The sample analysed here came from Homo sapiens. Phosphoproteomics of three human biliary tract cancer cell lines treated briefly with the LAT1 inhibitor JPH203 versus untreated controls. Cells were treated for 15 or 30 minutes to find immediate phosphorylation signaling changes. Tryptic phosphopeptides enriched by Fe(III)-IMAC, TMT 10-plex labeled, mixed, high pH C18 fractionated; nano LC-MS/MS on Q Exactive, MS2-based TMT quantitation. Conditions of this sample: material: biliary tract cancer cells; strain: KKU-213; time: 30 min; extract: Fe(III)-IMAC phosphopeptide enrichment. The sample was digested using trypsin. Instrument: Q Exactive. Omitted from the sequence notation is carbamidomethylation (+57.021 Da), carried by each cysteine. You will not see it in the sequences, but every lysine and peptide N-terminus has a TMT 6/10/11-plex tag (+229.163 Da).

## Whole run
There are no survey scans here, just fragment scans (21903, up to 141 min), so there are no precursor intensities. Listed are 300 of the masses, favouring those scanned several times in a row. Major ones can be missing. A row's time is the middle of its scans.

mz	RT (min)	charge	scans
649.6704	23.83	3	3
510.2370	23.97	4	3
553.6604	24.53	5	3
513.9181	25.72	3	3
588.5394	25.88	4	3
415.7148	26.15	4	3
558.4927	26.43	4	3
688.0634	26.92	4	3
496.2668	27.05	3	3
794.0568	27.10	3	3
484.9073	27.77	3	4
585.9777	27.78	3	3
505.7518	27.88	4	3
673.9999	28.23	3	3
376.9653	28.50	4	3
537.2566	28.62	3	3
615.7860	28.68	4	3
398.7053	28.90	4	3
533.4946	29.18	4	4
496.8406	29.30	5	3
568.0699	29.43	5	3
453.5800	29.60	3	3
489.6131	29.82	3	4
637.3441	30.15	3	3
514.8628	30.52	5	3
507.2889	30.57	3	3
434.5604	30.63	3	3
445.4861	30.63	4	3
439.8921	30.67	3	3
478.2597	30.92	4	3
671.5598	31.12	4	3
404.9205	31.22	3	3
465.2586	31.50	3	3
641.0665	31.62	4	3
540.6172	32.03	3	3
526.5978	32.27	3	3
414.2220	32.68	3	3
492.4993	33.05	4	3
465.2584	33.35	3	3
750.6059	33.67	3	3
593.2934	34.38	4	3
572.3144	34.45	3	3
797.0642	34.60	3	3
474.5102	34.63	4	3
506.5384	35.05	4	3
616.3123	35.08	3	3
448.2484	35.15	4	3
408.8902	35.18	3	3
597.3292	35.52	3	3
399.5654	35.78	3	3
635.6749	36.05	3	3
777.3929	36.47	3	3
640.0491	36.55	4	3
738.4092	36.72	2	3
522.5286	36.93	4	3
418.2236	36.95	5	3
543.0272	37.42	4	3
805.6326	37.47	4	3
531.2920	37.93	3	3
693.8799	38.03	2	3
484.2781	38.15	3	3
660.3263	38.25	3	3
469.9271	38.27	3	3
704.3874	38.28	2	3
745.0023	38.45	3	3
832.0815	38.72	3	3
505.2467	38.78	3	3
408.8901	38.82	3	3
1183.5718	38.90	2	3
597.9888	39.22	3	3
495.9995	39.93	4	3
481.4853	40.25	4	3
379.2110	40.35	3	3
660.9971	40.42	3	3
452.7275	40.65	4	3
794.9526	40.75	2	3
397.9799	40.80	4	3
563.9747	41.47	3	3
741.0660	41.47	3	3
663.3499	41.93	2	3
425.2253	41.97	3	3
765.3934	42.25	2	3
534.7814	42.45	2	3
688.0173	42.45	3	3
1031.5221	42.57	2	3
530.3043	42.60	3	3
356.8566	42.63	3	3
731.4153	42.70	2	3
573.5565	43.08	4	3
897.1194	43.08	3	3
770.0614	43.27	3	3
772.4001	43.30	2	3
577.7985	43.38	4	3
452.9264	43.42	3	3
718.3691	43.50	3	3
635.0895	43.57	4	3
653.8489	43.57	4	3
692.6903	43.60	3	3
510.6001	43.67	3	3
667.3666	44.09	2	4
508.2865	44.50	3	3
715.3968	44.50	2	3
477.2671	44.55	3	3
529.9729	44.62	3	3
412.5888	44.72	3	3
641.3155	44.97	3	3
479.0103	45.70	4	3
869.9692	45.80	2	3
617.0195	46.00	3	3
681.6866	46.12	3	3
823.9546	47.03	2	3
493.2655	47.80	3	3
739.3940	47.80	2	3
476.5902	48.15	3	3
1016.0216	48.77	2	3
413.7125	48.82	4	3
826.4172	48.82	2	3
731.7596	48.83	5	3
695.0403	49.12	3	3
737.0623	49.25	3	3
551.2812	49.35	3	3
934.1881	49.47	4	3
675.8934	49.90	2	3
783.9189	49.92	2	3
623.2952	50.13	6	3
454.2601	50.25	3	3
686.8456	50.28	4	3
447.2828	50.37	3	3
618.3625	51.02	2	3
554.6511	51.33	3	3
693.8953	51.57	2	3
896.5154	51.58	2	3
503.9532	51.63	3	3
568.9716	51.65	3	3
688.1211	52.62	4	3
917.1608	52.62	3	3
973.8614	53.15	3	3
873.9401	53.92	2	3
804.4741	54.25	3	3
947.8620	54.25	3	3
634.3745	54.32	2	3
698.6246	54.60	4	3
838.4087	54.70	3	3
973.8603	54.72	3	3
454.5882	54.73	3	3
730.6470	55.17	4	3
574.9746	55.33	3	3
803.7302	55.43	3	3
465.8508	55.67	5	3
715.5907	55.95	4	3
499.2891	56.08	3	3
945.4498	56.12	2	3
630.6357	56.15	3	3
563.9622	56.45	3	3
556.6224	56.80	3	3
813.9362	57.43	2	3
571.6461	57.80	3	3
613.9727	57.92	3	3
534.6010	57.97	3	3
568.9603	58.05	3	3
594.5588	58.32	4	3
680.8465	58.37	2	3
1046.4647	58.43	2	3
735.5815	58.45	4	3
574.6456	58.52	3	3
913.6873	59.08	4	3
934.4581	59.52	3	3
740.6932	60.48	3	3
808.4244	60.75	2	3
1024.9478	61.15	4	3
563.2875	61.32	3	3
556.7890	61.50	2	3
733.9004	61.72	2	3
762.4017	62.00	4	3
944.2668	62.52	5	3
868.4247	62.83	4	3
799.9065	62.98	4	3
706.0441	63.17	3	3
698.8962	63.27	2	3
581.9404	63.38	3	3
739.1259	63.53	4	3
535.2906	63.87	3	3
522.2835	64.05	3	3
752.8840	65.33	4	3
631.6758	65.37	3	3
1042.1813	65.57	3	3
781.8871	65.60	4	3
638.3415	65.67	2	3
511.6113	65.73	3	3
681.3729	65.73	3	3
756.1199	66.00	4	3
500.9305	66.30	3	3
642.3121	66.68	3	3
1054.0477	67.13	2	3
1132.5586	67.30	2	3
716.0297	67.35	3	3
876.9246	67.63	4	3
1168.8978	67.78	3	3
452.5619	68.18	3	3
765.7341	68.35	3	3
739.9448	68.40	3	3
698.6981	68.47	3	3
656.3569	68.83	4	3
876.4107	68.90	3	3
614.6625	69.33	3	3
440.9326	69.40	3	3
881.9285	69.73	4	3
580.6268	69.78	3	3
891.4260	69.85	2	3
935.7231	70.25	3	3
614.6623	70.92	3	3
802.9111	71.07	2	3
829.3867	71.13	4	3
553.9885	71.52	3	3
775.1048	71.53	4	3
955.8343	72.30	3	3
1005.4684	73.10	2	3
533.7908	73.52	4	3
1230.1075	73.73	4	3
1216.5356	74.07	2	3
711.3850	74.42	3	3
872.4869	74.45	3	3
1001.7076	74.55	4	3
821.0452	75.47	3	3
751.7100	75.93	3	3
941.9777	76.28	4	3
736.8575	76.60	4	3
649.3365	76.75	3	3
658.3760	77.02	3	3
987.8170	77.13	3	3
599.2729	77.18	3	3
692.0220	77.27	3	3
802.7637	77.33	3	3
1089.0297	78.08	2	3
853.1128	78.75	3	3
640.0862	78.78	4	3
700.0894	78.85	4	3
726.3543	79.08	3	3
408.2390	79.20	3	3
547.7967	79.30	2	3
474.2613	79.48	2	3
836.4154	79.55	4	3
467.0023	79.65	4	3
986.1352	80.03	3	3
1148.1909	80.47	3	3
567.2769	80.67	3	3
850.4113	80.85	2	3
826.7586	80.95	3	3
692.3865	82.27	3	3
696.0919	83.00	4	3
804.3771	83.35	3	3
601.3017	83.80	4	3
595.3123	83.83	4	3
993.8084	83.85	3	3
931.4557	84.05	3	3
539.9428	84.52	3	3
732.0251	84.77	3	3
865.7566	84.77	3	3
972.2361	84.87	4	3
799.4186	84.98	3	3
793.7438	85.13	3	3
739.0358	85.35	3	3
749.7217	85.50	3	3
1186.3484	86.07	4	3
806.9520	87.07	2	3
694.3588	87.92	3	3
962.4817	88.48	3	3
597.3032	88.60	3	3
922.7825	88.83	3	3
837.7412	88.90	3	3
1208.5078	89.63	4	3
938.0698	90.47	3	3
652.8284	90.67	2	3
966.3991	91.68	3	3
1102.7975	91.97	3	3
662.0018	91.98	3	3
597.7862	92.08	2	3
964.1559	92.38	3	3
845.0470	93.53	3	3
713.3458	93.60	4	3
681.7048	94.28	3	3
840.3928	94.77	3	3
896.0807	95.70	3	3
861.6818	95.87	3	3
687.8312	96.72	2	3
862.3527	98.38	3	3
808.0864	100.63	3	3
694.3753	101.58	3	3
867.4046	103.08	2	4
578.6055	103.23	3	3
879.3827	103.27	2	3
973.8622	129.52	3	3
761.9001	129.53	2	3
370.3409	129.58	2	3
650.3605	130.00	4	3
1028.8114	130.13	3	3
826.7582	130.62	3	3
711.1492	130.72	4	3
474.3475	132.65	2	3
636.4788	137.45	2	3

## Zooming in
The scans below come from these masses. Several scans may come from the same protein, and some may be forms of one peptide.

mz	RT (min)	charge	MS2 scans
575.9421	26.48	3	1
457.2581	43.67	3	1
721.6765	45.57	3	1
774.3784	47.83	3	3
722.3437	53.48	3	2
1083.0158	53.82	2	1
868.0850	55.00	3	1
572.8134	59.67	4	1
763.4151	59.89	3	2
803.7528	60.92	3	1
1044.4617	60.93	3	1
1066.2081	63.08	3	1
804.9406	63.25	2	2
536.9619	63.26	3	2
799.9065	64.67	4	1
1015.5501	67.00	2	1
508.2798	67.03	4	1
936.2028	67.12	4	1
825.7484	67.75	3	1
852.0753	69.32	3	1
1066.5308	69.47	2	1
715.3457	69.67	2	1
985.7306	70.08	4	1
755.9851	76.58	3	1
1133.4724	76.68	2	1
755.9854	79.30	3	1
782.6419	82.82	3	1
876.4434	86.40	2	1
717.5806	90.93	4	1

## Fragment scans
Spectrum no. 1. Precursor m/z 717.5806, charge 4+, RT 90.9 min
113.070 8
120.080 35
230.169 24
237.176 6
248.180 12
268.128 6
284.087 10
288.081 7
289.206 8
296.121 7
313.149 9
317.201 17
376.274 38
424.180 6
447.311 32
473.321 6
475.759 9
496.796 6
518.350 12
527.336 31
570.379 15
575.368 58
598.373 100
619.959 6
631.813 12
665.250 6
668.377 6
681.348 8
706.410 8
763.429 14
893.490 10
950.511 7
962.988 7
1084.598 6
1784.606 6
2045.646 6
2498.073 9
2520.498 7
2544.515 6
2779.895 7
Likeliest peptide: SPLAPS(ph)EGAGS(ph)DVFDGDLGMGAAK
Probability correct: 90%
Labelled peaks: 120.080 is immonium F, 230.169 is cleaved tag, 288.081 is int. DGD, 289.206 is a1, 317.201 is b1, 376.274 is y1, 447.311 is y2, 518.350 is y3, 527.336 is b3, 570.379 is a4, 575.368 is y4, 598.373 is b4, 706.410 is y5, 763.429 is y6, 893.490 is b7-H3PO4, 950.511 is b8-H3PO4

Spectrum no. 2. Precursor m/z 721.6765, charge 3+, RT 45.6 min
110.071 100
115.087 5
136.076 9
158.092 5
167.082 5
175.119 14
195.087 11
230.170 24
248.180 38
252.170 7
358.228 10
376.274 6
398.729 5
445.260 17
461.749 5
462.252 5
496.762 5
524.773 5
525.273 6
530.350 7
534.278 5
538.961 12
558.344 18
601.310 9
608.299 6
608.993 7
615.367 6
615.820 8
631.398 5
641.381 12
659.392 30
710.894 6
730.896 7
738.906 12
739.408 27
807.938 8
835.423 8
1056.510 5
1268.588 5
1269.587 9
Likeliest peptide: QSLTHGS(ph)SGYINSTGSTR at M+1
Probability correct: 75%
Other possibilities: QSLTHGSS(ph)GYINSTGSTR at M+1, probability 15%
Labelled peaks, assuming the first: 110.071 is immonium H, 136.076 is immonium Y, 158.092 is y1-NH3, 175.119 is y1, 195.087 is int. HG, 230.170 is cleaved tag, 358.228 is b1, 398.729 is b5++, 445.260 is b2, 461.749 is b7-H3PO4++, 462.252 is b7-H3PO4++ isotope, 530.350 is a3, 558.344 is b3, 608.299 is y6, 631.398 is a4, 641.381 is b4-H2O, 659.392 is b4, 835.423 is y8, 1268.588 is y13-H3PO4, 1269.587 is y13-H3PO4 isotope

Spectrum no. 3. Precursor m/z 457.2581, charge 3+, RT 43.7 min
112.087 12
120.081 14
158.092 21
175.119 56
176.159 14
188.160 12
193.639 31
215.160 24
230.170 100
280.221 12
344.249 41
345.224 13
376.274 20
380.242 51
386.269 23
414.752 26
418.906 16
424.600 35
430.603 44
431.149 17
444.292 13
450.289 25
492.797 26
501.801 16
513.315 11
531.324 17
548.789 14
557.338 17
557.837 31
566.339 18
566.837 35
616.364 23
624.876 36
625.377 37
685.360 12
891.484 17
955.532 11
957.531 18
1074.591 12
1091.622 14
Likeliest peptide: KGDS(ph)VGLR
Probability correct: 99%
Labelled peaks: 112.087 is immonium R-NH3, 158.092 is y1-NH3, 175.119 is y1, 230.170 is cleaved tag, 345.224 is y3, 380.242 is b3++, 414.752 is b4-H3PO4++, 424.600 is precursor-H3PO4+++, 444.292 is y4, 492.797 is b6-H3PO4++, 513.315 is y5-H3PO4, 685.360 is y7-H3PO4

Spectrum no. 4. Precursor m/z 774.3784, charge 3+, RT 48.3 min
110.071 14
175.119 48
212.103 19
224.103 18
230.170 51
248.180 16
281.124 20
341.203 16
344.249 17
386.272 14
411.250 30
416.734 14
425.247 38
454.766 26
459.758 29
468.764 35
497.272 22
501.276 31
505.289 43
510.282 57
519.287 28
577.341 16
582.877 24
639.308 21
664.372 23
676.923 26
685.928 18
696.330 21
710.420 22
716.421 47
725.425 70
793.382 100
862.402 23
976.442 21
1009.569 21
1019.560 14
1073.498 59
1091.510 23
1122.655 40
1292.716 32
Likeliest peptide: RAHSPASTLPNS(ph)PGSTFER
Probability correct: 95%
Labelled peaks: 110.071 is immonium H, 175.119 is y1, 212.103 is int. PN, 230.170 is cleaved tag, 341.203 is b4++, 386.272 is b1, 416.734 is b6-NH3++, 425.247 is b6++, 459.758 is b7-H2O++, 468.764 is b7++, 510.282 is b8-H2O++, 519.287 is b8++, 577.341 is b3-NH3, 639.308 is y5, 664.372 is b4-NH3, 696.330 is y6, 793.382 is y7, 862.402 is y8-H3PO4, 976.442 is y9-H3PO4, 1019.560 is b8-H2O, 1073.498 is y10-H3PO4

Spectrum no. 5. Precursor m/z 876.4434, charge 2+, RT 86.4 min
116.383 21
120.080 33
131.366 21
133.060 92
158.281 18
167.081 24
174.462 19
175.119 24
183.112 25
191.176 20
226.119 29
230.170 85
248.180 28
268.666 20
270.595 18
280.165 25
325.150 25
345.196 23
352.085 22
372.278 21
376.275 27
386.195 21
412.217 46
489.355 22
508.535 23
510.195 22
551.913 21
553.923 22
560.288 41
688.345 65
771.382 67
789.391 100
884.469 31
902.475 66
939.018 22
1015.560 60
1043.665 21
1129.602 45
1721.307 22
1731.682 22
Likeliest peptide: DSQQTLINIPS(ph)LN
Probability correct: 99%
Labelled peaks: 133.060 is y1, 230.170 is cleaved tag, 345.196 is b1, 412.217 is y4-H3PO4, 510.195 is y4, 560.288 is b3, 688.345 is b4, 771.382 is b5-H2O, 789.391 is b5, 884.469 is b6-H2O, 902.475 is b6, 1015.560 is b7, 1129.602 is b8

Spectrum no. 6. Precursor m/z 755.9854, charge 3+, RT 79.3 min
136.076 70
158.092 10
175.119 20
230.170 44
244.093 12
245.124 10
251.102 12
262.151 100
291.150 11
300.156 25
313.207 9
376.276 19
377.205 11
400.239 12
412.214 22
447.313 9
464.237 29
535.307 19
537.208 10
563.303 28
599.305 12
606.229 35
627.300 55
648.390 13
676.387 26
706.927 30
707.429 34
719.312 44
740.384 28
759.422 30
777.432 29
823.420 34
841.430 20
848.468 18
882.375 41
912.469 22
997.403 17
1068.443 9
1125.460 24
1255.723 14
Likeliest peptide: M(ox)SYLTAMGADYLS(ph)CDSR
Probability correct: 99%
Labelled peaks: 136.076 is immonium Y, 158.092 is y1-NH3, 175.119 is y1, 230.170 is cleaved tag, 244.093 is int. GAD, 245.124 is y2-NH3, 251.102 is int. SY, 262.151 is y2, 377.205 is b1, 400.239 is b2-CH4SO, 464.237 is b2, 537.208 is y4, 563.303 is b3-CH4SO, 599.305 is a3, 606.229 is y5-H3PO4, 627.300 is b3, 676.387 is b4-CH4SO, 719.312 is y6-H3PO4, 740.384 is b4, 777.432 is b5-CH4SO, 823.420 is b5-H2O, 841.430 is b5, 848.468 is b6-CH4SO, 882.375 is y7-H3PO4, 912.469 is b6, 997.403 is y8-H3PO4, 1068.443 is y9-H3PO4, 1125.460 is y10-H3PO4

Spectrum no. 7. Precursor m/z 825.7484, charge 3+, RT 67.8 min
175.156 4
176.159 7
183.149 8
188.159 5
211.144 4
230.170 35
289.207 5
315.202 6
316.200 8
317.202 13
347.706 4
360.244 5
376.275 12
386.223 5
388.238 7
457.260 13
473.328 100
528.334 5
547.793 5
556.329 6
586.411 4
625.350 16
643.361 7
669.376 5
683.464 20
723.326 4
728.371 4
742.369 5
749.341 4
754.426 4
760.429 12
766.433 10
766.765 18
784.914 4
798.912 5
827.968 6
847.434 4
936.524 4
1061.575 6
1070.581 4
Likeliest peptide: SAS(ph)VSPTRNSSNT(ph)LPIPK at M+1
Probability correct: 35%
Other possibilities: SAS(ph)VSPTRNS(ph)SNTLPIPK at M+1, probability 15%; SAS(ph)VSPTRNSS(ph)NTLPIPK at M+1, probability 15%; SAS(ph)VSPT(ph)RNSSNTLPIPK at M+1, probability 10%
Labelled peaks, assuming the first: 183.149 is int. LP-CO, 211.144 is int. LP, 230.170 is cleaved tag, 289.207 is a1, 317.202 is b1, 360.244 is a2, 376.275 is y1, 388.238 is b2, 457.260 is b3-H3PO4, 473.328 is y2, 556.329 is b4-H3PO4, 586.411 is y3, 643.361 is b5-H3PO4, 683.464 is y4, 723.326 is b5-H2O, 749.341 is b12++

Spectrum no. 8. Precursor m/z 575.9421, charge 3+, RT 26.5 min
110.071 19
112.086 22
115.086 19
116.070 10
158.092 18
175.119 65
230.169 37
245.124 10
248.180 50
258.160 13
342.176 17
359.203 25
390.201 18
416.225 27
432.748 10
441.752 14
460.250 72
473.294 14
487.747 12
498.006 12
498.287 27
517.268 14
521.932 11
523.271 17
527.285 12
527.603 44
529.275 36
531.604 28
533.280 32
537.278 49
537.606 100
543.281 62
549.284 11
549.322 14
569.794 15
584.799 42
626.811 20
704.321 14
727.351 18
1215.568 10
Likeliest peptide: ERPSS(ph)REDTPSR
Probability correct: 50%
Other possibilities: ERPS(ph)SREDTPSR, probability 45%
Labelled peaks, assuming the first: 112.086 is immonium R-NH3, 158.092 is y1-NH3, 175.119 is y1, 230.169 is cleaved tag, 245.124 is y2-NH3, 258.160 is b2++, 342.176 is y3-NH3, 359.203 is y3, 460.250 is y4, 498.287 is b2-NH3, 527.285 is b7-H3PO4++, 543.281 is precursor-H3PO4+++, 584.799 is b8-H3PO4++, 704.321 is y6

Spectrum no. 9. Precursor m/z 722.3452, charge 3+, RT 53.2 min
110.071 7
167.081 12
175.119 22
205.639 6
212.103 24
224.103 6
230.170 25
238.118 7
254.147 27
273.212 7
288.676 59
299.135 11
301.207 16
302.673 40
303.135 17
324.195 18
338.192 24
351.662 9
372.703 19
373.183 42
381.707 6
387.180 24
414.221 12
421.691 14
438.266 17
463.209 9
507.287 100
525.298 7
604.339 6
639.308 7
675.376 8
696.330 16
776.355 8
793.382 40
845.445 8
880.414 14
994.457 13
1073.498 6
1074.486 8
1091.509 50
Relative to scan 4, this peptide measures about 156.10 Da lighter. Shared peaks include scan 4's y1, y5, y6 and y7.
Likeliest peptide: AHS(ph)PASTLPNSPGSTFER
Probability correct: 99%
Labelled peaks: 110.071 is immonium H, 175.119 is y1, 212.103 is int. PN, 230.170 is cleaved tag, 254.147 is b3-H3PO4++, 273.212 is a1, 299.135 is int. PNS, 301.207 is b1, 302.673 is b4-H3PO4++, 303.135 is b3++, 338.192 is b5-H3PO4++, 351.662 is b4++, 381.707 is b6-H3PO4++, 387.180 is b5++, 421.691 is b6-H2O++, 438.266 is b2, 507.287 is b3-H3PO4, 604.339 is b4-H3PO4, 639.308 is y5, 675.376 is b5-H3PO4, 696.330 is y6, 776.355 is y7-NH3, 793.382 is y7, 880.414 is y8, 994.457 is y9, 1073.498 is y10-H2O, 1074.486 is y10-NH3, 1091.509 is y10

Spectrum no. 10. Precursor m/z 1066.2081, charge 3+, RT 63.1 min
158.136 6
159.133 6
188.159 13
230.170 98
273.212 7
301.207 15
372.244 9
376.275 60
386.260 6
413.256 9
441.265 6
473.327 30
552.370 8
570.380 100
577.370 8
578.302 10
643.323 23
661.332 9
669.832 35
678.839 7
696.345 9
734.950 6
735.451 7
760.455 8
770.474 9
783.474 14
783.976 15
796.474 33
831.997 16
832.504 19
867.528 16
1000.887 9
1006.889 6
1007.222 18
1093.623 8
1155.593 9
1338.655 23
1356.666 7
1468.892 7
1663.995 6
Likeliest peptide: AAS(ph)SDQLRDNS(ph)PPPAFKPEPPK
Probability correct: 70%
Other possibilities: AASS(ph)DQLRDNS(ph)PPPAFKPEPPK, probability 30%
Labelled peaks, assuming the first: 230.170 is cleaved tag, 273.212 is a1, 301.207 is b1, 372.244 is b2, 376.275 is y1, 441.265 is b3-H3PO4, 473.327 is y2, 552.370 is y3-H2O, 570.380 is y3, 577.370 is y6++, 578.302 is b9-H3PO4++, 643.323 is b5-H3PO4, 734.950 is y9++, 735.451 is y9++ isotope, 770.474 is int. PPAFK, 783.474 is y10++, 783.976 is y10++ isotope, 796.474 is y5, 831.997 is y11++, 832.504 is y11++ isotope, 867.528 is int. PPPAFK, 1155.593 is b9-H3PO4, 1468.892 is y9

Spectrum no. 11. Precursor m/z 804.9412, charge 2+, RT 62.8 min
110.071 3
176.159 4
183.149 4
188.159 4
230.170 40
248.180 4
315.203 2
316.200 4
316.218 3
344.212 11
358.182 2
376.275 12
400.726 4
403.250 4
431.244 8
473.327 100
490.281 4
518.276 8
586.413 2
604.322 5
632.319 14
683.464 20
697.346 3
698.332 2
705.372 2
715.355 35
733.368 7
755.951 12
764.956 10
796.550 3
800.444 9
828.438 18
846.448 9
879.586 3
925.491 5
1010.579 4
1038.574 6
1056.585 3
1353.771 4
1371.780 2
Likeliest peptide: NSSNT(ph)LPIPK
Probability correct: 99%
Labelled peaks: 230.170 is cleaved tag, 316.218 is a1, 344.212 is b1, 376.275 is y1, 403.250 is a2, 431.244 is b2, 473.327 is y2, 490.281 is a3, 518.276 is b3, 586.413 is y3, 604.322 is a4, 632.319 is b4, 683.464 is y4, 715.355 is b5-H3PO4, 755.951 is precursor-H3PO4++, 796.550 is y5, 828.438 is b6-H3PO4, 879.586 is y6-H3PO4, 925.491 is b7-H3PO4, 1038.574 is b8-H3PO4

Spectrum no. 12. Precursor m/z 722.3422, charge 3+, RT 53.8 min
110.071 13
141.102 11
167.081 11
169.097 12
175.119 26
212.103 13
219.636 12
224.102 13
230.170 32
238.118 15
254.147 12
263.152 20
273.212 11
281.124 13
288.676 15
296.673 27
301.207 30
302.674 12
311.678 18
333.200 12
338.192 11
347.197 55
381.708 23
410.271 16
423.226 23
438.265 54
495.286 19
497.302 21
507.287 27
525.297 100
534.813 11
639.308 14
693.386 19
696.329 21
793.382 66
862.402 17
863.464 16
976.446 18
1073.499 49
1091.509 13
Same precursor as scan 9. A modification may sit on another residue here, which would move the fragments between the two sites. Shared peaks include scan 9's b1, b2, y1, y5, y6 and y7.
Likeliest peptide: AHSPASTLPNS(ph)PGSTFER
Probability correct: 85%
Labelled peaks: 110.071 is immonium H, 141.102 is int. PA-CO, 169.097 is int. PA, 175.119 is y1, 212.103 is int. PN, 219.636 is b2++, 230.170 is cleaved tag, 254.147 is b3-H2O++, 263.152 is b3++, 273.212 is a1, 301.207 is b1, 302.674 is b4-H2O++, 311.678 is b4++, 338.192 is b5-H2O++, 347.197 is b5++, 381.708 is b6-H2O++, 410.271 is a2, 438.265 is b2, 497.302 is a3, 507.287 is b3-H2O, 525.297 is b3, 639.308 is y5, 693.386 is b5, 696.329 is y6, 793.382 is y7, 862.402 is y8-H3PO4, 976.446 is y9-H3PO4, 1073.499 is y10-H3PO4

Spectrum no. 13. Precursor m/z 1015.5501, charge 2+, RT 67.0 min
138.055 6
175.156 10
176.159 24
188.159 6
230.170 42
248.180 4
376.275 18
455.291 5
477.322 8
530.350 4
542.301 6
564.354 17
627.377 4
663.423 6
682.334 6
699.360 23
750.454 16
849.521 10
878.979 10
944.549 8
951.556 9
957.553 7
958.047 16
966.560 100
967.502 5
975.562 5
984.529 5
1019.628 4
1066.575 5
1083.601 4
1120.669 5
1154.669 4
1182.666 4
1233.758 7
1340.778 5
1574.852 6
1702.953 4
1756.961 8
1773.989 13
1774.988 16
Likeliest peptide: S(ph)REDLTAVVSVSTK
Probability correct: 99%
Labelled peaks: 230.170 is cleaved tag, 376.275 is y1, 455.291 is b2-H3PO4, 477.322 is y2, 542.301 is b8-H3PO4++, 564.354 is y3, 663.423 is y4, 699.360 is b4-H3PO4, 750.454 is y5, 849.521 is y6, 966.560 is precursor-H3PO4++, 984.529 is b7-H3PO4, 1019.628 is y8, 1083.601 is b8-H3PO4, 1120.669 is y9, 1182.666 is b9-H3PO4, 1233.758 is y10

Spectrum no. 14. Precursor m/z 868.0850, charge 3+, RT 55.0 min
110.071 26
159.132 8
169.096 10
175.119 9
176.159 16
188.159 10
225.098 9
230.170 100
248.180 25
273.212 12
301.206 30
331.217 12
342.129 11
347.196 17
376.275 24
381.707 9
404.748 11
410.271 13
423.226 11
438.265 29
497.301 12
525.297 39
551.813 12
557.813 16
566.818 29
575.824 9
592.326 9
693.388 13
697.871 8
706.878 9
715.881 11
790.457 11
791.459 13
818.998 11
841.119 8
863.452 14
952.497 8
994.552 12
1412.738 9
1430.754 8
Likeliest peptide: AHSPAS(ph)TLPNS(ph)PGSTFERK
Probability correct: 35%
Other possibilities: AHSPAS(ph)TLPNSPGS(ph)TFERK, probability 20%; AHSPAS(ph)TLPNSPGST(ph)FERK, probability 15%; AHSPAST(ph)LPNS(ph)PGSTFERK, probability 10%
Labelled peaks, assuming the first: 110.071 is immonium H, 169.096 is int. PA, 225.098 is int. HS, 230.170 is cleaved tag, 273.212 is a1, 301.206 is b1, 347.196 is b5++, 376.275 is y1, 381.707 is b6-H3PO4++, 404.748 is y4++, 410.271 is a2, 438.265 is b2, 497.301 is a3, 525.297 is b3, 566.818 is y8-H2O++, 575.824 is y8++, 693.388 is b5, 715.881 is y11-H3PO4++, 791.459 is y4-NH3, 863.452 is b7-H3PO4, 1430.754 is y11-H3PO4

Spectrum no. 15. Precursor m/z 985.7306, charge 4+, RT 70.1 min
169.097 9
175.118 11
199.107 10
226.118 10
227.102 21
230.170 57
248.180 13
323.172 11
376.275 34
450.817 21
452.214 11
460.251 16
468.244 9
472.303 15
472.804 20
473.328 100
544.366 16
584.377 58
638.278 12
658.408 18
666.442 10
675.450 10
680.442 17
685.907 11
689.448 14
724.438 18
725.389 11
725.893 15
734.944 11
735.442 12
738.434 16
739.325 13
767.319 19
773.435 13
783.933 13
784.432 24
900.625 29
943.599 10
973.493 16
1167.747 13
Likeliest peptide: SILKPST(ph)PIPPQEGEEVGES(ph)SEEQDNAPK
Probability correct: 30%
Other possibilities: SILKPST(ph)PIPPQEGEEVGESS(ph)EEQDNAPK, probability 30%; SILKPS(ph)TPIPPQEGEEVGES(ph)SEEQDNAPK, probability 15%; SILKPS(ph)TPIPPQEGEEVGESS(ph)EEQDNAPK, probability 15%
Labelled peaks, assuming the first: 169.097 is int. AP, 226.118 is int. PQ, 230.170 is cleaved tag, 323.172 is int. PPQ, 376.275 is y1, 450.817 is b4++, 452.214 is int. PPQE, 473.328 is y2, 544.366 is y3, 584.377 is b7-H3PO4++, 638.278 is int. PPQEGE, 658.408 is y4, 689.448 is b9-H3PO4++, 738.434 is b9++, 773.435 is y5, 900.625 is b4, 1167.747 is b7-H3PO4

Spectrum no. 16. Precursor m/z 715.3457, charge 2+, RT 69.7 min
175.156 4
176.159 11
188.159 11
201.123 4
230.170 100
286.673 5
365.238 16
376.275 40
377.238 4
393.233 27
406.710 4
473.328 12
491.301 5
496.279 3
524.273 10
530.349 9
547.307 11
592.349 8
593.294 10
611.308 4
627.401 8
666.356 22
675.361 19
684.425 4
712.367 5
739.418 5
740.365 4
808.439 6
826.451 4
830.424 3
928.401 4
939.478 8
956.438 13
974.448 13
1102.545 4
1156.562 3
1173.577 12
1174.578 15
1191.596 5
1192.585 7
Likeliest peptide: YMS(ph)FTDK
Probability correct: 99%
Labelled peaks: 230.170 is cleaved tag, 365.238 is a1, 376.275 is y1, 393.233 is b1, 491.301 is y2, 496.279 is a2, 524.273 is b2, 592.349 is y3, 593.294 is b3-H3PO4, 666.356 is precursor-H3PO4++, 739.418 is y4, 740.365 is b4-H3PO4, 808.439 is y5-H3PO4, 939.478 is y6-H3PO4, 956.438 is b6-H3PO4

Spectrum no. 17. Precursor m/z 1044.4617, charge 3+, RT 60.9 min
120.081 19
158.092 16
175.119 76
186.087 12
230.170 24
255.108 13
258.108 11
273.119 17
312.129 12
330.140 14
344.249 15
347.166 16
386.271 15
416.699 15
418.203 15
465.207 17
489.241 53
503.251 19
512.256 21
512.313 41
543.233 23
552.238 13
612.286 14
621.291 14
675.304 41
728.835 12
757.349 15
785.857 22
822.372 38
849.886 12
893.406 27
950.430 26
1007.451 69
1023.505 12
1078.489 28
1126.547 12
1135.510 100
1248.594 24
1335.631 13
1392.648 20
Likeliest peptide: RGS(ph)SYSSSMSTGGGGAGSLGAGGAFGEAAGDR
Probability correct: 30%
Other possibilities: RGSSYSSS(ph)MSTGGGGAGSLGAGGAFGEAAGDR, probability 30%; RGSSYS(ph)SSMSTGGGGAGSLGAGGAFGEAAGDR, probability 15%; RGSSYSS(ph)SMSTGGGGAGSLGAGGAFGEAAGDR, probability 15%
Labelled peaks, assuming the first: 120.081 is immonium F, 158.092 is y1-NH3, 175.119 is y1, 186.087 is int. GGA, 230.170 is cleaved tag, 258.108 is int. GEA, 273.119 is y2-NH3, 330.140 is y3-NH3, 347.166 is y3, 386.271 is b1, 418.203 is y4, 465.207 is b6-H2O++, 489.241 is y5, 512.256 is b8-H3PO4++, 512.313 is b3-H3PO4, 552.238 is b8-H2O++, 621.291 is b10-H3PO4++, 675.304 is y7, 728.835 is b13-H3PO4++, 757.349 is b14-H3PO4++, 785.857 is b15-H3PO4++, 822.372 is y8, 849.886 is b17-H3PO4++, 893.406 is y9, 950.430 is y10, 1007.451 is y11, 1023.505 is b8-H3PO4, 1078.489 is y12, 1135.510 is y13, 1248.594 is y14, 1335.631 is y15, 1392.648 is y16

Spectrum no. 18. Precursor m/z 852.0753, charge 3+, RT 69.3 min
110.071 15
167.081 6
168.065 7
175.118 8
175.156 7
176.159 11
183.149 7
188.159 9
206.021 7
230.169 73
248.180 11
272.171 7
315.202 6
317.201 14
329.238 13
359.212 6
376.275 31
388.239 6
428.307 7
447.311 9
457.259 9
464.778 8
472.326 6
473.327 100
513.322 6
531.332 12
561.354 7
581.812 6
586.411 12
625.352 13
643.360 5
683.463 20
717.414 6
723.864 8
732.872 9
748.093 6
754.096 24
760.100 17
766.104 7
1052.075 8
Likeliest peptide: SASVS(ph)PTRNS(ph)S(ph)NTLPIPK
Probability correct: 10%
Other possibilities: SASVS(ph)PTRNS(ph)SNT(ph)LPIPK, probability 10%; SASVS(ph)PTRNSS(ph)NT(ph)LPIPK, probability 10%; SASVS(ph)PT(ph)RNSS(ph)NTLPIPK, probability 10%
Labelled peaks, assuming the first: 230.169 is cleaved tag, 317.201 is b1, 376.275 is y1, 388.239 is b2, 457.259 is b3-H2O, 473.327 is y2, 586.411 is y3, 643.360 is b5-H3PO4, 683.463 is y4

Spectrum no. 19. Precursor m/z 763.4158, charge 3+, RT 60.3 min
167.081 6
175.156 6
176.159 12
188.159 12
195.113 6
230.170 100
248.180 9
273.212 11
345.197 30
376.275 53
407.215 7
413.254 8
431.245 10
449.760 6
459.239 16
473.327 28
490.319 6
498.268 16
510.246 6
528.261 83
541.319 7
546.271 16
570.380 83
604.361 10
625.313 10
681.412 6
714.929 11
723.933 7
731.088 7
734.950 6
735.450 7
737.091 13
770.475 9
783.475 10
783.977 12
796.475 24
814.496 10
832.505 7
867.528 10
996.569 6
Likeliest peptide: DNS(ph)PPPAFKPEPPK
Probability correct: 99%
Labelled peaks: 195.113 is int. PP, 230.170 is cleaved tag, 345.197 is b1, 376.275 is y1, 431.245 is a2, 459.239 is b2, 473.327 is y2, 528.261 is b3-H3PO4, 570.380 is y3, 625.313 is b4-H3PO4, 681.412 is y4-H2O, 734.950 is y9++, 735.450 is y9++ isotope, 770.475 is int. PPAFK, 783.475 is y10++, 783.977 is y10++ isotope, 796.475 is y5, 867.528 is int. PPPAFK

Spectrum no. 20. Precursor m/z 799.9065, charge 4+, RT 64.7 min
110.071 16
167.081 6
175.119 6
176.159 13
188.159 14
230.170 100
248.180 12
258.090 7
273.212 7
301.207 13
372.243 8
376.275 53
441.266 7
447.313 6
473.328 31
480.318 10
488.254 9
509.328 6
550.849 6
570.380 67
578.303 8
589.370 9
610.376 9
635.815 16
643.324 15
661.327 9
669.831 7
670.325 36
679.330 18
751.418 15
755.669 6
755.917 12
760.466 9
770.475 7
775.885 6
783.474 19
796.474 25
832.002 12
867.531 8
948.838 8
Against scan 19, the neutral mass is about 908.37 Da heavier. Recurring here: that scan's y1, y2, y3, y5 and y10++.
Likeliest peptide: AAS(ph)SDQLRDNS(ph)PPPAFKPEPPK
Probability correct: 75%
Other possibilities: AASS(ph)DQLRDNS(ph)PPPAFKPEPPK, probability 20%
Labelled peaks, assuming the first: 230.170 is cleaved tag, 273.212 is a1, 301.207 is b1, 372.243 is b2, 376.275 is y1, 441.266 is b3-H3PO4, 473.328 is y2, 570.380 is y3, 578.303 is b9-H3PO4++, 643.324 is b5-H3PO4, 770.475 is int. PPAFK, 783.474 is y10++, 796.474 is y5, 832.002 is y11++, 867.531 is int. PPPAFK

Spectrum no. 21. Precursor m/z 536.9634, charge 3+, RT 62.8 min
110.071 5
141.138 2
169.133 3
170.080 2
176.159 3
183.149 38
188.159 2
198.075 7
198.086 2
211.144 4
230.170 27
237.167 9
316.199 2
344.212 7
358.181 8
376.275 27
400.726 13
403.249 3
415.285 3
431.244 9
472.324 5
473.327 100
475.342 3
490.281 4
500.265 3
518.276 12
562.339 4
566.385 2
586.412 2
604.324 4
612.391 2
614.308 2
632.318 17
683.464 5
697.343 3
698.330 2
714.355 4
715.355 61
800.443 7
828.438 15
The same neutral mass as scan 11, at another charge and at about the same time. Recurring here: that scan's b1, b2, b3, b4, y1, y2, y3 and y4.
Likeliest peptide: NSSNT(ph)LPIPK
Probability correct: 99%
Labelled peaks: 183.149 is int. LP-CO, 211.144 is int. LP, 230.170 is cleaved tag, 237.167 is y2++, 344.212 is b1, 376.275 is y1, 403.249 is a2, 431.244 is b2, 473.327 is y2, 490.281 is a3, 500.265 is b3-H2O, 518.276 is b3, 586.412 is y3, 604.324 is a4, 614.308 is b4-H2O, 632.318 is b4, 683.464 is y4, 715.355 is b5-H3PO4, 828.438 is b6-H3PO4

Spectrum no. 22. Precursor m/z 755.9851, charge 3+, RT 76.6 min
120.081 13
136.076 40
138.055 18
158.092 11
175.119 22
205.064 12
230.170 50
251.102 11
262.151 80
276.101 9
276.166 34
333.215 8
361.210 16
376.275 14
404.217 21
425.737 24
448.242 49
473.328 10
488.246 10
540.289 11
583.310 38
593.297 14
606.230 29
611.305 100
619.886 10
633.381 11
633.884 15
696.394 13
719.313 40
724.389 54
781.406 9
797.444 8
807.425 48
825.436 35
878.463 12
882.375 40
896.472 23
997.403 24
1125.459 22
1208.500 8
Likeliest peptide: MSYLTAM(ox)GADYLS(ph)CDSR
Probability correct: 99%
Labelled peaks: 136.076 is immonium Y, 158.092 is y1-NH3, 175.119 is y1, 205.064 is int. M(ox)G, 230.170 is cleaved tag, 251.102 is int. SY, 262.151 is y2, 276.101 is int. AM(ox)G, 333.215 is a1, 361.210 is b1, 448.242 is b2, 583.310 is a3, 593.297 is b3-H2O, 606.230 is y5-H3PO4, 611.305 is b3, 696.394 is a4, 719.313 is y6-H3PO4, 724.389 is b4, 797.444 is a5, 807.425 is b5-H2O, 825.436 is b5, 878.463 is b6-H2O, 882.375 is y7-H3PO4, 896.472 is b6, 997.403 is y8-H3PO4, 1125.459 is y10-H3PO4

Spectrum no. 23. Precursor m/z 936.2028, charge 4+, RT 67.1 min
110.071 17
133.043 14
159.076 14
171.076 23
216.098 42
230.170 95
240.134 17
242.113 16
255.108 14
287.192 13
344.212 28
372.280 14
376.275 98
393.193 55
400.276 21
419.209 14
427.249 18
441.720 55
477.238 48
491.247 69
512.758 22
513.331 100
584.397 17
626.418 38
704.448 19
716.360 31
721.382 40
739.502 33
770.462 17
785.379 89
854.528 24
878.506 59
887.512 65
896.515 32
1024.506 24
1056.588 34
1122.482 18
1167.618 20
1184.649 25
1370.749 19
Likeliest peptide: NM(ox)PQS(ph)PAAVNTGVSTSAACTTSVQSDDLLHK
Probability correct: 90%
Labelled peaks: 110.071 is immonium H, 133.043 is immonium C(cam), 159.076 is int. TG, 216.098 is int. NT, 230.170 is cleaved tag, 240.134 is int. PAA, 344.212 is b1, 376.275 is y1, 427.249 is b2-CH4SO, 491.247 is b2, 513.331 is y2, 626.418 is y3, 716.360 is b4, 739.502 is y4, 785.379 is b5-H3PO4, 854.528 is y5, 1024.506 is b8-H3PO4, 1056.588 is y7, 1122.482 is b8, 1167.618 is y8-NH3, 1184.649 is y8, 1370.749 is y10

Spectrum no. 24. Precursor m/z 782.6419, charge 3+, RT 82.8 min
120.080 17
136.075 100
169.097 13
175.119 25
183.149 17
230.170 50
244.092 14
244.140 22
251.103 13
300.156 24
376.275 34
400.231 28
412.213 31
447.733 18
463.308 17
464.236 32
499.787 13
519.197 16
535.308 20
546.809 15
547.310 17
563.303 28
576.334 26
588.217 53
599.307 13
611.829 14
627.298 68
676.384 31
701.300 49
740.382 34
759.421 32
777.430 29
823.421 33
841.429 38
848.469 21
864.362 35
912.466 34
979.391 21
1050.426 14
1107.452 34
Against scan 6, the neutral mass is about 79.97 Da heavier. The peaks in common include scan 6's b2, b3, b4, b5, b6 and y1.
Likeliest peptide: M(ox)SYLTAMGADY(ph)LSCDS(ph)R
Probability correct: 65%
Other possibilities: M(ox)SYLTAMGADYLS(ph)CDS(ph)R, probability 30%
Labelled peaks, assuming the first: 136.075 is immonium Y, 175.119 is y1, 230.170 is cleaved tag, 244.092 is int. GAD, 244.140 is y2-H3PO4, 464.236 is b2, 519.197 is y4-H3PO4, 563.303 is b3-CH4SO, 599.307 is a3, 627.298 is b3, 676.384 is b4-CH4SO, 740.382 is b4, 777.430 is b5-CH4SO, 823.421 is b5-H2O, 841.429 is b5, 848.469 is b6-CH4SO, 912.466 is b6

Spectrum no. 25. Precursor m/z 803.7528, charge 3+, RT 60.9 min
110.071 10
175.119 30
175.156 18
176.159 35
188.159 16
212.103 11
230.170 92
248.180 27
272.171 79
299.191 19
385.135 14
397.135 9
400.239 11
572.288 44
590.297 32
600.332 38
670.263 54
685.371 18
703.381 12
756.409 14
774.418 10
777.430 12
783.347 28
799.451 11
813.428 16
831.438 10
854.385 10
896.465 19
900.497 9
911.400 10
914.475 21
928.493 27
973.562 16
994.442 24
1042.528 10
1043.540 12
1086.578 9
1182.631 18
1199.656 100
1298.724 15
Likeliest peptide: S(ph)TGDIAGTVVPETNKEPR
Probability correct: 90%
Other possibilities: ST(ph)GDIAGTVVPETNKEPR, probability 10%
Labelled peaks, assuming the first: 175.119 is y1, 230.170 is cleaved tag, 272.171 is y2, 400.239 is b2-H3PO4, 572.288 is b4-H3PO4, 600.332 is y8++, 670.263 is b4, 685.371 is b5-H3PO4, 756.409 is b6-H3PO4, 783.347 is b5, 799.451 is int. PETNK, 813.428 is b7-H3PO4, 854.385 is b6, 911.400 is b7, 914.475 is b8-H3PO4, 928.493 is int. PETNKE, 973.562 is y6, 994.442 is b8-H2O, 1182.631 is y8-NH3, 1199.656 is y8, 1298.724 is y9

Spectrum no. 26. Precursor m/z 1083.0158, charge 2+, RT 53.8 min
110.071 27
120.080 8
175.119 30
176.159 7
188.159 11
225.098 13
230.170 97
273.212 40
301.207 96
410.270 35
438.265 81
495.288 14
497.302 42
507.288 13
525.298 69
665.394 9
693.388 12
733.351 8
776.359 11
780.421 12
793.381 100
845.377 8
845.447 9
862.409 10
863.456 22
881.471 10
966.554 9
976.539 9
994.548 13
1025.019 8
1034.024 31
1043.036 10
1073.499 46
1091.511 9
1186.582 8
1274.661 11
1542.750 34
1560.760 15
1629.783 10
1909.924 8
Same neutral mass as scan 9, in a different charge state. A modification may sit on another residue here, which would move the fragments between the two sites. Shared peaks include that scan's b1, b2, y1 and y7.
Likeliest peptide: AHSPASTLPNS(ph)PGSTFER
Probability correct: 99%
Labelled peaks: 110.071 is immonium H, 120.080 is immonium F, 175.119 is y1, 225.098 is int. HS, 230.170 is cleaved tag, 273.212 is a1, 301.207 is b1, 410.270 is a2, 438.265 is b2, 497.302 is a3, 507.288 is b3-H2O, 525.298 is b3, 665.394 is a5, 693.388 is b5, 776.359 is y7-NH3, 780.421 is b6, 793.381 is y7, 862.409 is y8-H3PO4, 863.456 is b7-H2O, 881.471 is b7, 966.554 is a8, 976.539 is b8-H2O, 994.548 is b8, 1034.024 is precursor-H3PO4++, 1073.499 is y10-H3PO4, 1186.582 is y11-H3PO4, 1274.661 is b11-H3PO4, 1542.750 is y15-H3PO4, 1629.783 is y16-H3PO4

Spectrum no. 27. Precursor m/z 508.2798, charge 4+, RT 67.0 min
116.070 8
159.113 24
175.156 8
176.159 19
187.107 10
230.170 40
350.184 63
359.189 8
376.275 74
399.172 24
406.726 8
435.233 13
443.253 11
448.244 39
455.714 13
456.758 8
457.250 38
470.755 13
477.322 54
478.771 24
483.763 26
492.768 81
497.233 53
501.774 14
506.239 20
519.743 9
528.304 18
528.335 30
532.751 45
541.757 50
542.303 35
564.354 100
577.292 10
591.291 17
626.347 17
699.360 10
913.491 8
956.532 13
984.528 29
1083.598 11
The same neutral mass as scan 13, in a different charge state and at about the same time. Recurring here: that scan's y1, y2 and y3.
Likeliest peptide: S(ph)REDLTAVVSVSTK
Probability correct: 99%
Labelled peaks: 159.113 is int. VS-CO, 187.107 is int. VS, 230.170 is cleaved tag, 350.184 is b4-H3PO4++, 376.275 is y1, 399.172 is b4++, 406.726 is b5-H3PO4++, 455.714 is b5++, 457.250 is b6-H3PO4++, 477.322 is y2, 492.768 is b7-H3PO4++, 497.233 is b6-H2O++, 506.239 is b6++, 532.751 is b7-H2O++, 541.757 is b7++, 542.303 is b8-H3PO4++, 564.354 is y3, 591.291 is b8++, 699.360 is b4-H3PO4, 913.491 is b6-H3PO4, 984.528 is b7-H3PO4, 1083.598 is b8-H3PO4

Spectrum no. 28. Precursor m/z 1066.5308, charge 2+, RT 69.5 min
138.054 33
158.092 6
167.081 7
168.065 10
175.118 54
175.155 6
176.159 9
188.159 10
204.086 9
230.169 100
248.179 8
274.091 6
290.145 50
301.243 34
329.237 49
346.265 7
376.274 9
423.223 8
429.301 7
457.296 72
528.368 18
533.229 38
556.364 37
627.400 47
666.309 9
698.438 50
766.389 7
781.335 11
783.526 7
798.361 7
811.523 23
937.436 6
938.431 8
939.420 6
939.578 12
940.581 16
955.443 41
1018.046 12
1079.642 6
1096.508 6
Likeliest peptide: VQVAALQAS(ph)PPLDQDDR
Probability correct: 99%
Labelled peaks: 158.092 is y1-NH3, 175.118 is y1, 230.169 is cleaved tag, 290.145 is y2, 301.243 is a1, 329.237 is b1, 423.223 is int. PPLD, 429.301 is a2, 457.296 is b2, 528.368 is a3, 533.229 is y4, 556.364 is b3, 627.400 is b4, 666.309 is int. PPLDQD, 698.438 is b5, 783.526 is a6, 811.523 is b6, 937.436 is y8-H2O, 939.578 is b7, 955.443 is y8, 1079.642 is b9-H3PO4

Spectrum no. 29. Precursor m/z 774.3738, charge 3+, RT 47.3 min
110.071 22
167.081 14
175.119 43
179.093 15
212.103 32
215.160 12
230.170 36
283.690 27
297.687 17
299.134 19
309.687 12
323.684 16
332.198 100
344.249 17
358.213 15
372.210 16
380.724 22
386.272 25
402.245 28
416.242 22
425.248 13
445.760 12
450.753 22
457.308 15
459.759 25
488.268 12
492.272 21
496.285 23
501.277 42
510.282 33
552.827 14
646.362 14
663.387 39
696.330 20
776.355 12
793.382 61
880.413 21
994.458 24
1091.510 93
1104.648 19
Same precursor as scan 4. A modification may sit on another residue here, which would move the fragments between the two sites. The peaks in common include scan 4's b1, y1, y6 and y7.
Likeliest peptide: RAHS(ph)PASTLPNSPGSTFER
Probability correct: 90%
Labelled peaks: 110.071 is immonium H, 175.119 is y1, 212.103 is int. PN, 230.170 is cleaved tag, 297.687 is b3++, 299.134 is int. PNS, 332.198 is b4-H3PO4++, 380.724 is b5-H3PO4++, 386.272 is b1, 416.242 is b6-H3PO4++, 457.308 is b2, 459.759 is b7-H3PO4++, 510.282 is b8-H3PO4++, 663.387 is b4-H3PO4, 696.330 is y6, 776.355 is y7-NH3, 793.382 is y7, 880.413 is y8, 994.458 is y9, 1091.510 is y10

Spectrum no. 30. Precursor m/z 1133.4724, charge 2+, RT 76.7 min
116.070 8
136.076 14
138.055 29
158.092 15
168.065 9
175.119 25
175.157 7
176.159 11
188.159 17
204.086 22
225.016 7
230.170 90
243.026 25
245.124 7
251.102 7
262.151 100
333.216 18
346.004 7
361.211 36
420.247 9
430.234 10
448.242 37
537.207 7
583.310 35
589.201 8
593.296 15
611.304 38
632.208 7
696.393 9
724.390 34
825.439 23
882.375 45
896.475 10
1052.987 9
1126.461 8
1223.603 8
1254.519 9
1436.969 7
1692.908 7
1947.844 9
Same neutral mass as scan 22, in a different charge state and at about the same time. Shared peaks include that scan's b1, b2, b3, b4, b5, b6, y1 and y2.
Likeliest peptide: MSYLTAM(ox)GADYLS(ph)CDSR
Probability correct: 95%
Labelled peaks: 136.076 is immonium Y, 158.092 is y1-NH3, 175.119 is y1, 230.170 is cleaved tag, 245.124 is y2-NH3, 251.102 is int. SY, 262.151 is y2, 333.216 is a1, 361.211 is b1, 420.247 is a2, 430.234 is b2-H2O, 448.242 is b2, 537.207 is y4, 583.310 is a3, 593.296 is b3-H2O, 611.304 is b3, 696.393 is a4, 724.390 is b4, 825.439 is b5, 882.375 is y7-H3PO4, 896.475 is b6

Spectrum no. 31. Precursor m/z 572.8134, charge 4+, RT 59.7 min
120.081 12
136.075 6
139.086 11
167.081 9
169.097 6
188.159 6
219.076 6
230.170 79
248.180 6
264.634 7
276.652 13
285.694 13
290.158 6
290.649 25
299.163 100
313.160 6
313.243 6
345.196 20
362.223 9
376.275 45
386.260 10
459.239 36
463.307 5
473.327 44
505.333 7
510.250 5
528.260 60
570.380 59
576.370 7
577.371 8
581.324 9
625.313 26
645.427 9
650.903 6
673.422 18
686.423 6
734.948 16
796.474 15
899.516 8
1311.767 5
The same neutral mass as scan 19, at another charge. Recurring here: scan 19's b1, b2, y1, y2, y3, y5 and y9++.
Likeliest peptide: DNS(ph)PPPAFKPEPPK
Probability correct: 99%
Labelled peaks: 120.081 is immonium F, 169.097 is int. PA, 230.170 is cleaved tag, 285.694 is y3++, 345.196 is b1, 376.275 is y1, 459.239 is b2, 473.327 is y2, 505.333 is int. FK, 528.260 is b3-H3PO4, 570.380 is y3, 576.370 is int. AFK, 577.371 is y6++, 625.313 is b4-H3PO4, 650.903 is y7++, 673.422 is int. PAFK, 686.423 is y8++, 734.948 is y9++, 796.474 is y5, 899.516 is int. PAFKPE

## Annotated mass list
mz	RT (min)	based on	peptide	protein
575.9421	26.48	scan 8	ERPSS(ph)REDTPSR (site uncertain)	TJP2
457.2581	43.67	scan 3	KGDS(ph)VGLR	TJP2 (or a close relative)
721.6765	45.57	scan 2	QSLTHGS(ph)SGYINSTGSTR at M+1 (site uncertain)	COL17A1
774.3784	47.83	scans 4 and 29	RAHSPASTLPNS(ph)PGSTFER	COL17A1
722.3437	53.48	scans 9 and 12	AHS(ph)PASTLPNSPGSTFER	COL17A1
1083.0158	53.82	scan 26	AHSPASTLPNS(ph)PGSTFER	COL17A1
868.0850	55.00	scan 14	AHSPAS(ph)TLPNS(ph)PGSTFERK (site uncertain)	COL17A1
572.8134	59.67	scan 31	DNS(ph)PPPAFKPEPPK	TJP2
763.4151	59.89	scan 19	DNS(ph)PPPAFKPEPPK	TJP2
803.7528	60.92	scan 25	S(ph)TGDIAGTVVPETNKEPR (site uncertain)	TJP2
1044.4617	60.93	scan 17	RGS(ph)SYSSSMSTGGGGAGSLGAGGAFGEAAGDR (site uncertain)	COL17A1
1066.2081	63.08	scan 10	AAS(ph)SDQLRDNS(ph)PPPAFKPEPPK (site uncertain)	TJP2
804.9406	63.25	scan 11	NSSNT(ph)LPIPK	COL17A1
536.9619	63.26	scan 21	NSSNT(ph)LPIPK	COL17A1
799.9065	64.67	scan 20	AAS(ph)SDQLRDNS(ph)PPPAFKPEPPK (site uncertain)	TJP2
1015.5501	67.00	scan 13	S(ph)REDLTAVVSVSTK	TJP2
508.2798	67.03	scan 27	S(ph)REDLTAVVSVSTK	TJP2
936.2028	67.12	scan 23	NM(ox)PQS(ph)PAAVNTGVSTSAACTTSVQSDDLLHK	COL17A1
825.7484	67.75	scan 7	SAS(ph)VSPTRNSSNT(ph)LPIPK at M+1 (only a guess)	COL17A1, if the peptide is right
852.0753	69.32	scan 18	SASVS(ph)PTRNS(ph)S(ph)NTLPIPK (only a guess)	COL17A1, if the peptide is right
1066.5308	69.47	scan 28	VQVAALQAS(ph)PPLDQDDR	TJP2
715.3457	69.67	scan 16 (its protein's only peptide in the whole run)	YMS(ph)FTDK	PAK1 (rests on one peptide)
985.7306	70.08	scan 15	SILKPST(ph)PIPPQEGEEVGES(ph)SEEQDNAPK (site uncertain)	TJP2
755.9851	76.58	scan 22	MSYLTAM(ox)GADYLS(ph)CDSR	TJP2
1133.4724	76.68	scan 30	MSYLTAM(ox)GADYLS(ph)CDSR	TJP2
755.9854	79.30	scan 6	M(ox)SYLTAMGADYLS(ph)CDSR	TJP2
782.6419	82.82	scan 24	M(ox)SYLTAMGADY(ph)LSCDS(ph)R (site uncertain)	TJP2
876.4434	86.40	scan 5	DSQQTLINIPS(ph)LN	TJP2
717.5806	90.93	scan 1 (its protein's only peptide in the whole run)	SPLAPS(ph)EGAGS(ph)DVFDGDLGMGAAK	ERBB2 (rests on one peptide)

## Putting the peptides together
- Scans 2, 4, 9, 11, 12, 14, 17, 21, 23, 26 and 29: 7 peptides of Collagen alpha-1(XVII) chain (COL17A1, Q9UMD9). These scans cover residues 55-72, 82-101, 178-187, 310-340 and 1303-1334 of its 1497 residues. Scans 7 and 18 may belong here too.
- Scans 3, 5, 6, 8, 10, 13, 15, 19, 20, 22, 24, 25, 27, 28, 30 and 31: 10 peptides of Tight junction protein 2 (TJP2, Q9UDY2). These scans cover residues 122-138, 384-396, 437-448, 461-478, 517-524, 702-715, 901-917, 976-997 and 1048-1076 of its 1190 residues. 1 of the peptides could also come from a close relative.